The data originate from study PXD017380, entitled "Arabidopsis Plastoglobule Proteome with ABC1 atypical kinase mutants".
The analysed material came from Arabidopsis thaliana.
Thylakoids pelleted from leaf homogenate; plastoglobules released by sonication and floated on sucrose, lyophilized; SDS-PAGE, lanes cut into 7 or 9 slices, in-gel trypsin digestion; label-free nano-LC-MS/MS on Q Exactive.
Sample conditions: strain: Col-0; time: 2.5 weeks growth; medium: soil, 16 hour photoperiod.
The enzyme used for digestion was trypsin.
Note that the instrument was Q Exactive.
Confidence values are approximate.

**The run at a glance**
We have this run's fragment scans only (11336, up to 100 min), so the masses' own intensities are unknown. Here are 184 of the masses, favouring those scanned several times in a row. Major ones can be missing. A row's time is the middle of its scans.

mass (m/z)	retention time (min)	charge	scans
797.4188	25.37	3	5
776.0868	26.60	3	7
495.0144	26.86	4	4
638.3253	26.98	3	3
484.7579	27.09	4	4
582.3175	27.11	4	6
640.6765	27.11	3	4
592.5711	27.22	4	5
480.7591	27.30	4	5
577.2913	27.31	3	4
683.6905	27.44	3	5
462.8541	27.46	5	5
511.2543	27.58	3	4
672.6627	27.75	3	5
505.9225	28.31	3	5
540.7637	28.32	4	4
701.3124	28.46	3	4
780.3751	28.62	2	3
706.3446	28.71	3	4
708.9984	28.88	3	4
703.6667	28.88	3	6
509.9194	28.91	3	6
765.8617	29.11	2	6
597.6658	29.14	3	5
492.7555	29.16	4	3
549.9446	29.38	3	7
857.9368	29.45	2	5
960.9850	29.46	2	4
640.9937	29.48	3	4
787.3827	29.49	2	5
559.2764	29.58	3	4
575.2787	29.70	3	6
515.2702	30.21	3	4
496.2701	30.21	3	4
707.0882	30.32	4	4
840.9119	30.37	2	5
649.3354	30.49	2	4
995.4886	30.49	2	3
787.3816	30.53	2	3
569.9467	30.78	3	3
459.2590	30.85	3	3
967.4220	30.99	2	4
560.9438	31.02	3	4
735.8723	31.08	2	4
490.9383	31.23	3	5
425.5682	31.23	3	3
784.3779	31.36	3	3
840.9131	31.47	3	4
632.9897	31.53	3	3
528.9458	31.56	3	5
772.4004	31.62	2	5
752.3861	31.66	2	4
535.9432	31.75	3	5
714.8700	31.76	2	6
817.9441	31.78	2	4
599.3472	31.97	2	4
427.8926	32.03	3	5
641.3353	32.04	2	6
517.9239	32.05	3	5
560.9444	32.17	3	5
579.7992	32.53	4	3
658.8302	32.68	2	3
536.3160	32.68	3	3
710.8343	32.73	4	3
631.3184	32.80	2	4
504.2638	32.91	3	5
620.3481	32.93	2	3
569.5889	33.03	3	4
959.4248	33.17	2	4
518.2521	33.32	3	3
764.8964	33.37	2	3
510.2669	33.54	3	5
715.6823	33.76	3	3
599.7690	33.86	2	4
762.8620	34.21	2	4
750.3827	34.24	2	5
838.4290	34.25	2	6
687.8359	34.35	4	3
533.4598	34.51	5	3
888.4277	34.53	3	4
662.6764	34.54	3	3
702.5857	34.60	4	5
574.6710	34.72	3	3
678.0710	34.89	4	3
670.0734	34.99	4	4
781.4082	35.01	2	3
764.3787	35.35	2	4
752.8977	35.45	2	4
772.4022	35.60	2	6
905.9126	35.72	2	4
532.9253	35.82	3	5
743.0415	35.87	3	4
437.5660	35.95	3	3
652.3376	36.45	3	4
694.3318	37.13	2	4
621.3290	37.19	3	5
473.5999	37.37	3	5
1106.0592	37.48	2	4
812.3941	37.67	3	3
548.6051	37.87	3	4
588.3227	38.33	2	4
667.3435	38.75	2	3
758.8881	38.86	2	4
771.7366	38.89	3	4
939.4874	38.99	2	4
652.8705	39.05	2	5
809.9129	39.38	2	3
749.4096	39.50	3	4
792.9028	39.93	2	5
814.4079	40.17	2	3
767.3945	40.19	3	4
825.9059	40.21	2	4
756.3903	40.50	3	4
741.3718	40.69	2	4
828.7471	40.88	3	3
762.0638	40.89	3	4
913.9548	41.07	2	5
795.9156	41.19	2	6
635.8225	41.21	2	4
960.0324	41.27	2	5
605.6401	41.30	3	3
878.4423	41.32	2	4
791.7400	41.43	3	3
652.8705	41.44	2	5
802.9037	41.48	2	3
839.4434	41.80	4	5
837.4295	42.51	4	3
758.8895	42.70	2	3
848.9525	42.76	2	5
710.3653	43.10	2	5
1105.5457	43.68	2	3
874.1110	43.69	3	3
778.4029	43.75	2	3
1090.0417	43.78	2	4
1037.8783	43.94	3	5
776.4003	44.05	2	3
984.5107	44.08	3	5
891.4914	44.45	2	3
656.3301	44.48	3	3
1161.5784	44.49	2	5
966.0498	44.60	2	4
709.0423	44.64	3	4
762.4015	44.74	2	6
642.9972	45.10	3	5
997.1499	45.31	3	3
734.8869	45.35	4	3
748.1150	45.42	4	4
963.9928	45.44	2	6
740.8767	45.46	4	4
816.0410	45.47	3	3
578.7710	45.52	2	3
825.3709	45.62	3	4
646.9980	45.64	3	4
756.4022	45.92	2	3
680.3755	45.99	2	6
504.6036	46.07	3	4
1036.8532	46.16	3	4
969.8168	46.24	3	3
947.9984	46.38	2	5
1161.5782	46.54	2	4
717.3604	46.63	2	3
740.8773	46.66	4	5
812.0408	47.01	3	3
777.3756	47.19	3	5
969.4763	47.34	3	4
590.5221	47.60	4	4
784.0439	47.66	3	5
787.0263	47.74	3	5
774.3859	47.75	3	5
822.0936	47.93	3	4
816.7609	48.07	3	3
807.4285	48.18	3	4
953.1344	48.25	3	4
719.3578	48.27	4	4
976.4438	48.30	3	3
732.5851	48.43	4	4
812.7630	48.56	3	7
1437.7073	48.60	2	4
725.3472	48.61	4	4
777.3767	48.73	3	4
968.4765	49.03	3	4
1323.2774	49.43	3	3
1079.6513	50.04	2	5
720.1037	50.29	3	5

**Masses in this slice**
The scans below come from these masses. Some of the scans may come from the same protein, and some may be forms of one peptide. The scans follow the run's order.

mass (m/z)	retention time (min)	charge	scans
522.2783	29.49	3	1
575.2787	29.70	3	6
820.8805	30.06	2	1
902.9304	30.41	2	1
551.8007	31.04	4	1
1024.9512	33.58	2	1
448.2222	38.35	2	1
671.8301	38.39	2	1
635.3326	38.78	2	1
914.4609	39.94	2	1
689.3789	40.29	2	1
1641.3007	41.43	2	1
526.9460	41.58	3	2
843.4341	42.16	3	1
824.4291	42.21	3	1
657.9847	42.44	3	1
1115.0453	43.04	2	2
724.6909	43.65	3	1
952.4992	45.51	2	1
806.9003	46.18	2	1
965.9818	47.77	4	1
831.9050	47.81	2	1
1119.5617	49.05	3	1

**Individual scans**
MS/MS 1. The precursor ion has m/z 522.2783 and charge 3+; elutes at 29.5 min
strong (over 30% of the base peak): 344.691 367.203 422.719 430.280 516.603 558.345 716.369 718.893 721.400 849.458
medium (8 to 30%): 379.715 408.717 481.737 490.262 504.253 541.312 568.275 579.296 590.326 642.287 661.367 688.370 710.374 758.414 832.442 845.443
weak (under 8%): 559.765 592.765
First choice: GAFRFHQYQVVGR, probability 99%
Labelled peaks: 422.719 is b7^2 | 430.280 is y4 | 504.253 is b8^2 | 516.603 is p-NH3^3 | 541.312 is y5-NH3 | 558.345 is y5 | 559.765 is b9-NH3^2 | 568.275 is b9^2 | 579.296 is b5 | 688.370 is a6 | 710.374 is y11-NH3^2 | 716.369 is b6 | 718.893 is y11^2 | 721.400 is y6 | 832.442 is y7-NH3 | 849.458 is y7

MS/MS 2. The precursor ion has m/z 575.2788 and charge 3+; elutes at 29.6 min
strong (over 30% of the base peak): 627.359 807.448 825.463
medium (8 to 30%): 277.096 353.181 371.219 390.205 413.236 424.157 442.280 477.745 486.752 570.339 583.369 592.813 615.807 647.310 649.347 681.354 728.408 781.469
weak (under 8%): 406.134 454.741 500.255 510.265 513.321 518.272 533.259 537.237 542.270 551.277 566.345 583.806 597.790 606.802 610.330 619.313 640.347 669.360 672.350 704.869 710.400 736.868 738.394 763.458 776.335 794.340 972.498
First choice: no confident match

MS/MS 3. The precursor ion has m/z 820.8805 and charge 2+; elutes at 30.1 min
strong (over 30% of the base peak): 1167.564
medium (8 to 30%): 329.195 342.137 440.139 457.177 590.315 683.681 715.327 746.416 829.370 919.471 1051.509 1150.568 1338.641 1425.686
First choice: NTSGNPLQNHSLETE, probability 90%
Labelled peaks: 342.137 is b4-H2O | 715.327 is y6 | 829.370 is y7 | 1167.564 is y10 | 1338.641 is y12

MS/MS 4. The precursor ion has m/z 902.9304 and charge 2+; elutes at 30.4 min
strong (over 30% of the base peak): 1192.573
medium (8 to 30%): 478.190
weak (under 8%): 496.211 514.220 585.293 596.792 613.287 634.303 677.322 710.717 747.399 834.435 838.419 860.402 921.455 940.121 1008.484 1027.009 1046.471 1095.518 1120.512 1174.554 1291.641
First choice: EPASEVPSSSSISVDADK, probability 99%
Labelled peaks: 496.211 is b5-H2O | 514.220 is b5 | 585.293 is a6 | 596.792 is y12^2 | 613.287 is b6 | 634.303 is y6 | 747.399 is y7 | 834.435 is y8 | 838.419 is y17^2 | 921.455 is y9 | 1008.484 is y10 | 1095.518 is y11 | 1174.554 is y12-H2O | 1192.573 is y12 | 1291.641 is y13

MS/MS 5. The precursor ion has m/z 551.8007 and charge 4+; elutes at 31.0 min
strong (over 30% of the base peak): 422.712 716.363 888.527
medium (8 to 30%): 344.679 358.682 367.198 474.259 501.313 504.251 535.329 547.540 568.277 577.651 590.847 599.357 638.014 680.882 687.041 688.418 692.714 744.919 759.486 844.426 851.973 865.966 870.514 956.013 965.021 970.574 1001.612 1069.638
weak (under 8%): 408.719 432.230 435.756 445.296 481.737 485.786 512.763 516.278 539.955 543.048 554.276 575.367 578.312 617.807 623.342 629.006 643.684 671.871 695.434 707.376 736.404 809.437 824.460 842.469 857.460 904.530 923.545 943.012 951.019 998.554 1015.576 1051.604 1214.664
Against scan 1, the neutral mass is about 639.36 Da heavier. Recurring here: scan 1's b6, b7^2, b8^2 and b9^2. Moved by the same mass: that scan's y4 to 1069.638 (y10 here).
First choice: GAFRFHQYQVVGRALPTEK, probability 99%
Labelled peaks: 358.682 is b6^2 | 422.712 is b7^2 | 432.230 is b4 | 474.259 is y4 | 485.786 is y9^2 | 504.251 is b8^2 | 516.278 is b13^3 | 535.329 is y10^2 | 539.955 is b14^3 | 547.540 is p-NH3^4 | 568.277 is b9^2 | 577.651 is b15^3 | 590.847 is y11-NH3^2 | 599.357 is y11^2 | 617.807 is b10^2 | 643.684 is b17^3 | 671.871 is y12-H2O^2 | 680.882 is y12^2 | 692.714 is y17^3 | 716.363 is b6 | 736.404 is y13-NH3^2 | 744.919 is y13^2 | 809.437 is b14^2 | 844.426 is b7 | 857.460 is b15-NH3^2 | 865.966 is b15^2 | 956.013 is b17-H2O^2 | 965.021 is b17^2 | 970.574 is y9 | 1069.638 is y10

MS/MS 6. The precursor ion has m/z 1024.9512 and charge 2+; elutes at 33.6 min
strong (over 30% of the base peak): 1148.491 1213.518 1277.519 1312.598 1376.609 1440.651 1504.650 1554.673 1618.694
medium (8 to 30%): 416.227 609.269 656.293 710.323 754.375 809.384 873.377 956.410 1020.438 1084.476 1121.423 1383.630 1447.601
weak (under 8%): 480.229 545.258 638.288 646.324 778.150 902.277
First choice: DTTLNGAVEQM[Oxidation]YTEM[Oxidation]ASR, probability 99%
Labelled peaks: 416.227 is y4-CH4SO | 480.229 is y4 | 545.258 is b5 | 609.269 is y5 | 646.324 is y6-CH4SO | 656.293 is b7-NH3 | 710.323 is y6 | 754.375 is b8-H2O | 809.384 is y7-CH4SO | 873.377 is y7 | 1020.438 is y8 | 1084.476 is y9-CH4SO | 1148.491 is y9 | 1213.518 is y10-CH4SO | 1277.519 is y10 | 1312.598 is y11-CH4SO | 1376.609 is y11 | 1383.630 is y12-CH4SO | 1440.651 is b13 | 1447.601 is y12 | 1504.650 is y13 | 1618.694 is y14

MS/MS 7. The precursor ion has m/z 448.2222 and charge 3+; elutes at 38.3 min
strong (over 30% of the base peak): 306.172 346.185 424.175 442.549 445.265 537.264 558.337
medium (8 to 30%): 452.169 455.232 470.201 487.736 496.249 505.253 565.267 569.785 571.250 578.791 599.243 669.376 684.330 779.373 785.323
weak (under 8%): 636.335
First choice: WFVQAELVNGR plus an aluminium ion in place of three protons (+23.958 Da), site not determined, probability 40%; else anything else, probability 60%
Labelled peaks: 346.185 is y3 | 442.549 is p-NH3^3 | 496.249 is y9-H2O^2 | 505.253 is y9^2 | 558.337 is y5 | 569.785 is y10-H2O^2 | 578.791 is y10^2 | 785.323 is b6

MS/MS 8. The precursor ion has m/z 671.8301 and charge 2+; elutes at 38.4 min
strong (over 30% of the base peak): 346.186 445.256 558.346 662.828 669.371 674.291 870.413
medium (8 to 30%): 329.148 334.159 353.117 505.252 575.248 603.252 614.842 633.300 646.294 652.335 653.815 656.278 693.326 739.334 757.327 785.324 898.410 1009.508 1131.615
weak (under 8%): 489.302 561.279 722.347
First choice: WFVQAELVNGR and an aluminium ion in place of three protons (+23.958 Da), position not fixed by the fragments, probability 90%
Labelled peaks: 334.159 is b2 | 346.186 is y3 | 445.256 is y4 | 505.252 is y9^2 | 558.346 is y5 | 561.279 is b4 | 662.828 is p-H2O^2 | 693.326 is y6-H2O | 757.327 is a6 | 785.324 is b6 | 870.413 is a7 | 898.410 is b7 | 1009.508 is y9

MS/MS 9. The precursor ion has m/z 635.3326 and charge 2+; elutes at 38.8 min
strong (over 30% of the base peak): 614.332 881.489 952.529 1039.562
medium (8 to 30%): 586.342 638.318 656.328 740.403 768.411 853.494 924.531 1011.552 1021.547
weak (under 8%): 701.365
First choice: KGEWLPGLASPD, probability 85%; else anything else, probability 15%
Labelled peaks: 614.332 is b5 | 638.318 is y7-H2O | 656.328 is y7 | 768.411 is b7 | 853.494 is a8 | 881.489 is b8 | 924.531 is a9 | 952.529 is b9 | 1021.547 is b10-H2O | 1039.562 is b10

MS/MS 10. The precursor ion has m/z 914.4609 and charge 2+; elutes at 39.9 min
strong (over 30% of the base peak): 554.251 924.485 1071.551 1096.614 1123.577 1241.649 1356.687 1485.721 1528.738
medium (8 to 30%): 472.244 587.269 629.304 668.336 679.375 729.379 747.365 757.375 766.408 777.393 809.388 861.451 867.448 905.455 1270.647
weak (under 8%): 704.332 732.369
First choice: SK[Formyl]VEDGIFGTSGGIGFTK, probability 25%; else [Formyl]-SKVEDGIFGTSGGIGFTK, probability 10%; else anything else, probability 65%
Labelled peaks, taking the likeliest candidate: 472.244 is b4 | 587.269 is b5 | 679.375 is y7 | 729.379 is a7 | 757.375 is b7 | 766.408 is y8 | 867.448 is y9 | 905.455 is p-H2O^2 | 924.485 is y10 | 1071.551 is y11 | 1241.649 is y13 | 1356.687 is y14 | 1485.721 is y15

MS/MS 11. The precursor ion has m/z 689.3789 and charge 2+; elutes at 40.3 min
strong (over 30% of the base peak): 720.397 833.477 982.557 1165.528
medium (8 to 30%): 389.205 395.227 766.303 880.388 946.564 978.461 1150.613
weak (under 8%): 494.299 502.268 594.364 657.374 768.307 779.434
First choice: GVAGM[Oxidation]LLPEVFTK, probability 99%
Labelled peaks: 395.227 is y3 | 494.299 is y4 | 594.364 is b7-CH4SO | 657.374 is p-CH4SO^2 | 720.397 is y6 | 833.477 is y7 | 946.564 is y8 | 1150.613 is y10

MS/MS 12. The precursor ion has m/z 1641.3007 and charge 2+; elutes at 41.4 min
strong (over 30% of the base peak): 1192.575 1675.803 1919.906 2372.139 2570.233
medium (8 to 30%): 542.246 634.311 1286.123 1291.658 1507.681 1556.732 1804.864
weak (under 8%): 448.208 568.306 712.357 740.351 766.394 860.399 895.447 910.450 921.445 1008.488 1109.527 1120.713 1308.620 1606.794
Compared with scan 4, the neutral mass is about 1476.74 Da heavier. Shared peaks include that scan's y6, y9, y10, y12 and y13.
First choice: AVPDTLDPTPEILDEPASEVPSSSSISVDADK, probability 90%
Labelled peaks: 448.208 is y4 | 542.246 is internal-PDTLD | 634.311 is y6 | 712.357 is b7 | 910.450 is b9 | 921.445 is y9 | 1008.488 is y10 | 1192.575 is y12 | 1291.658 is y13 | 1606.794 is b15 | 1675.803 is y17 | 1804.864 is y18 | 1919.906 is y19 | 2372.139 is y23 | 2570.233 is y25

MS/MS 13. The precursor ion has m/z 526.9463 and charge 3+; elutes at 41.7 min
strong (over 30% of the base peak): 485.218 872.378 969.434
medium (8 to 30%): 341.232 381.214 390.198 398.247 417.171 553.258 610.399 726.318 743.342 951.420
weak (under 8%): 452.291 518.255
First choice: IGIINVPEW[Trp->Kynurenin]YDAGK, probability 40%; else anything else, probability 60%
Labelled peaks: 390.198 is y4 | 485.218 is y8^2 | 553.258 is y5 | 610.399 is b6 | 726.318 is y6-NH3 | 743.342 is y6 | 872.378 is y7 | 951.420 is y8-H2O | 969.434 is y8

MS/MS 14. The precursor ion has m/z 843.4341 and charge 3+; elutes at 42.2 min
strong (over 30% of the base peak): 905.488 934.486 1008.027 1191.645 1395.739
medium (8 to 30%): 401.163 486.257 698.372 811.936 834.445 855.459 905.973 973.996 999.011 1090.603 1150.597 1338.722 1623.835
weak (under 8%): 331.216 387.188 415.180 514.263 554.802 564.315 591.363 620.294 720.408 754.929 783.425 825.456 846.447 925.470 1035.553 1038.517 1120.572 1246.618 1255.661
First choice: VEDGIFGTSGGIGFTK[Carbamidomethyl]ANELFVGR, probability 90%
Labelled peaks: 401.163 is b4 | 415.180 is internal-EDGI | 591.363 is y5 | 698.372 is y12^2 | 720.408 is y6 | 754.929 is y13^2 | 783.425 is y14^2 | 811.936 is y15^2 | 834.445 is y7 | 846.447 is y16-H2O^2 | 855.459 is y16^2 | 905.488 is y8 | 905.973 is y17^2 | 925.470 is y18-H2O^2 | 934.486 is y18^2 | 999.011 is y19-H2O^2 | 1008.027 is y19^2 | 1090.603 is y9 | 1150.597 is y22^2 | 1191.645 is y10 | 1338.722 is y11 | 1395.739 is y12

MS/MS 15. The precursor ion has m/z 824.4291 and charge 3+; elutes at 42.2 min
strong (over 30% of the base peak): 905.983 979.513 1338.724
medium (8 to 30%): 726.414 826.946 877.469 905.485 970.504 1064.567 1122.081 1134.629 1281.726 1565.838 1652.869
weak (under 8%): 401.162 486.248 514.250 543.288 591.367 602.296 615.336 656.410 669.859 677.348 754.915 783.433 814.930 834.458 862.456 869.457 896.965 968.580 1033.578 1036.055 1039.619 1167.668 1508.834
Against scan 14, this peptide measures about 57.01 Da lighter. The peaks in common include scan 14's b4, y5, y7 and y8. Shifted by that mass, divided by the ion's charge: scan 14's y9 to 1033.578, y10 to 1134.629, y12 to 1338.724, y12^2 to 669.859, y13^2 to 726.414.
First choice: VEDGIFGTSGGIGFTKANELFVGR, probability 99%
Labelled peaks: 401.162 is b4 | 514.250 is b5 | 591.367 is y5 | 669.859 is y12^2 | 726.414 is y13^2 | 754.915 is y14^2 | 783.433 is y15^2 | 826.946 is y16^2 | 834.458 is y7 | 877.469 is y17^2 | 896.965 is y18-H2O^2 | 905.485 is y8 | 905.983 is y18^2 | 970.504 is y19-H2O^2 | 979.513 is y19^2 | 1033.578 is y9 | 1036.055 is y20^2 | 1064.567 is y21^2 | 1122.081 is y22^2 | 1134.629 is y10 | 1338.724 is y12 | 1508.834 is y14 | 1565.838 is y15 | 1652.869 is y16

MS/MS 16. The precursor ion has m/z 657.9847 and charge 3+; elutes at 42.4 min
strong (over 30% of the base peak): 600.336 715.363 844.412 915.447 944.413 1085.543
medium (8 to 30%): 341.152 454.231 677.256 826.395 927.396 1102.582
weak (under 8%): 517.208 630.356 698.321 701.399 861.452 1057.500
First choice: AGDNGFDPLGLAEDPENLK, probability 90%
Labelled peaks: 454.231 is internal-PENL | 600.336 is y5 | 677.256 is b7 | 715.363 is y6 | 826.395 is y7-H2O | 844.412 is y7 | 915.447 is y8 | 927.396 is b10-NH3 | 944.413 is b10 | 1057.500 is b11 | 1085.543 is y10

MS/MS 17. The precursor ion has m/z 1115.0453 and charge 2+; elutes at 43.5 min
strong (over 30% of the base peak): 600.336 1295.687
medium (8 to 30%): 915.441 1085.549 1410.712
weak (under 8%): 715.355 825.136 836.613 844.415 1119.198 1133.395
Against scan 16, the neutral mass is about 257.14 Da heavier. Recurring here: that scan's y5, y8 and y10.
First choice: GSLAGDNGFDPLGLAEDPENLK, probability 90%
Labelled peaks: 600.336 is y5 | 915.441 is y8 | 1085.549 is y10 | 1295.687 is y12 | 1410.712 is y13

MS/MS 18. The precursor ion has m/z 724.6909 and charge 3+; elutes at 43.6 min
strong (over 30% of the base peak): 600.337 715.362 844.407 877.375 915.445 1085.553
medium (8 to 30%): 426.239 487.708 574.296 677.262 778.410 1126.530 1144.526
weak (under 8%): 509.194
Against scan 17, the neutral mass is about 57.03 Da lighter. The peaks in common include that scan's y5, y8 and y10.
First choice: SLAGDNGFDPLGLAEDPENLK, probability 90%
Labelled peaks: 600.337 is y5 | 715.362 is y6 | 844.407 is y7 | 877.375 is b9 | 915.445 is y8 | 1085.553 is y10 | 1126.530 is b12-H2O | 1144.526 is b12

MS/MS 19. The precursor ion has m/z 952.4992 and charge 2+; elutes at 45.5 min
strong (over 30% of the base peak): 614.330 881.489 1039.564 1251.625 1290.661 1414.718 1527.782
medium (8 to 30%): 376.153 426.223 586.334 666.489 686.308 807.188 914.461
Compared with scan 9, this peptide measures about 634.33 Da heavier. The peaks in common include that scan's b5, b8 and b10. Moved by the same mass: scan 9's y7 to 1290.661 (y13 here).
First choice: KGEWLPGLASPDYLTGSL, probability 90%
Labelled peaks: 376.153 is internal-PDY | 586.334 is a5 | 614.330 is b5 | 881.489 is b8 | 1039.564 is b10 | 1251.625 is b12 | 1290.661 is y13 | 1414.718 is b13 | 1527.782 is b14

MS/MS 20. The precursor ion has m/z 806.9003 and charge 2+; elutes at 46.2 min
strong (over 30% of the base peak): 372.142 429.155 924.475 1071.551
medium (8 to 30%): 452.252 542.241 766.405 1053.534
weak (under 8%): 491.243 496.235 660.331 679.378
First choice: [Formyl]-VEDGIFGTSGGIGFTK, probability 40%; else anything else, probability 60%
Labelled peaks: 372.142 is b3 | 429.155 is b4 | 452.252 is y4 | 542.241 is b5 | 679.378 is y7 | 766.405 is y8 | 924.475 is y10 | 1053.534 is y11-H2O | 1071.551 is y11

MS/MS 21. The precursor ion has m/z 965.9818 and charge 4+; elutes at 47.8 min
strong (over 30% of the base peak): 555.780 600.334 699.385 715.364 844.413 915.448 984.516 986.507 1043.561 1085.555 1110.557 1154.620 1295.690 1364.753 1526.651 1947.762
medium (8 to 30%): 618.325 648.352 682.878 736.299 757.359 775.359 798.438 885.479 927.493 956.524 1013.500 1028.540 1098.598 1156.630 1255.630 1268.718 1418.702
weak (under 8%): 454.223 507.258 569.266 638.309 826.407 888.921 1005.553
First choice: KGEW[Trp->Kynurenin]LPGLASPDYLTGSLAGDNGFDPLGLAEDPENLK, probability 35%; else anything else, probability 65%
Labelled peaks: 600.334 is y5 | 618.325 is b5 | 648.352 is y12^2 | 715.364 is b6 | 826.407 is y7-H2O | 844.413 is y7 | 885.479 is b8 | 915.448 is y8 | 956.524 is b9 | 1028.540 is y9 | 1043.561 is b10 | 1085.555 is y10 | 1255.630 is b12 | 1295.690 is y12 | 1418.702 is b13

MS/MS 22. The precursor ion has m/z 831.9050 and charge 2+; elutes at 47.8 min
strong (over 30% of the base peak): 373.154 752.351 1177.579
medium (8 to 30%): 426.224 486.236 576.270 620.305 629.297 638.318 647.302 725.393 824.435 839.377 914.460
First choice: GEWLPGLASPDYLTGS, probability 90%
Labelled peaks: 373.154 is b3 | 486.236 is b4 | 647.302 is internal-PDYLTG | 752.351 is y7 | 824.435 is b8 | 839.377 is y8 | 1177.579 is y12

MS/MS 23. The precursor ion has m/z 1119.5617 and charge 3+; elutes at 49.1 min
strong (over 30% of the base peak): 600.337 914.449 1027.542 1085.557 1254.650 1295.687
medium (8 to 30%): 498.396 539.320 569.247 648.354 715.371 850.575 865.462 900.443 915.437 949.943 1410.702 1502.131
Against scan 17, the neutral mass is about 1127.59 Da heavier. Recurring here: scan 17's y5, y8, y10, y12 and y13.
First choice: LPGLASPDYLTGSLAGDNGFDPLGLAEDPENLK, probability 90%
Labelled peaks: 539.320 is b6 | 600.337 is y5 | 648.354 is y12^2 | 715.371 is y6 | 914.449 is b9 | 915.437 is y8 | 1027.542 is b10 | 1085.557 is y10 | 1254.650 is b13-H2O | 1295.687 is y12 | 1410.702 is y13

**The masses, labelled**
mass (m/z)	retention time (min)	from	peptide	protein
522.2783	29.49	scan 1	GAFRFHQYQVVGR	RPL18AB
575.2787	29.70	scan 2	unassigned	-
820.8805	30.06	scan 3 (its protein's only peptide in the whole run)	NTSGNPLQNHSLETE	Emb1273 (A0A178W402) (rests on one peptide)
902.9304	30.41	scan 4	EPASEVPSSSSISVDADK	RPS10
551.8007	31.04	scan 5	GAFRFHQYQVVGRALPTEK	RPL18AB
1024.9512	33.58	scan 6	DTTLNGAVEQM[Oxidation]YTEM[Oxidation]ASR	RPL18AB (or a close relative)
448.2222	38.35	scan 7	WFVQAELVNGR, carrying an aluminium ion in place of three protons (+23.958 Da) at an undetermined site (only a guess)	LHCA4, if the peptide is right
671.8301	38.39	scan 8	WFVQAELVNGR and an aluminium ion in place of three protons (+23.958 Da), position not fixed by the fragments	LHCA4
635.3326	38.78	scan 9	KGEWLPGLASPD	LHCA4
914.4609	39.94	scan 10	SK[Formyl]VEDGIFGTSGGIGFTK (only a guess)	PSBS, if the peptide is right
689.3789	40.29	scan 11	GVAGM[Oxidation]LLPEVFTK	LHCA4
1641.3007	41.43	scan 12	AVPDTLDPTPEILDEPASEVPSSSSISVDADK	RPS10
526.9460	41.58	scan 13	IGIINVPEW[Trp->Kynurenin]YDAGK (only a guess)	LHCA4, if the peptide is right
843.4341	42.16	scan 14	VEDGIFGTSGGIGFTK[Carbamidomethyl]ANELFVGR	PSBS
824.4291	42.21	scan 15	VEDGIFGTSGGIGFTKANELFVGR	PSBS
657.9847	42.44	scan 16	AGDNGFDPLGLAEDPENLK	LHCA4
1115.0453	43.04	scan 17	GSLAGDNGFDPLGLAEDPENLK	LHCA4
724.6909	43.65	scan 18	SLAGDNGFDPLGLAEDPENLK	LHCA4
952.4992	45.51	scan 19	KGEWLPGLASPDYLTGSL	LHCA4
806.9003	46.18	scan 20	[Formyl]-VEDGIFGTSGGIGFTK (only a guess)	PSBS, if the peptide is right
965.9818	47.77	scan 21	KGEW[Trp->Kynurenin]LPGLASPDYLTGSLAGDNGFDPLGLAEDPENLK (only a guess)	LHCA4, if the peptide is right
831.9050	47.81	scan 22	GEWLPGLASPDYLTGS	LHCA4
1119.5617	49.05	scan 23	LPGLASPDYLTGSLAGDNGFDPLGLAEDPENLK	LHCA4

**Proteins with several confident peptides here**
- Scans 1, 5 and 6: 3 peptides of Large ribosomal subunit protein eL20y (RPL18AB, P51418). These scans cover residues 2-20 and 98-115 of its 178 residues. 1 of the peptides could also come from a close relative.
- Scans 4 and 12: 2 peptides of Small ribosomal subunit protein uS10c (RPS10, Q9LK61). These scans cover residues 57-88 of its 191 residues.
- Scans 8, 9, 11, 16, 17, 18, 19, 22 and 23: 9 peptides of Chlorophyll a-b binding protein 4, chloroplastic (LHCA4, P27521). These scans cover residues 54-101 and 106-118 of its 251 residues. Scans 7, 13 and 21 may belong here too.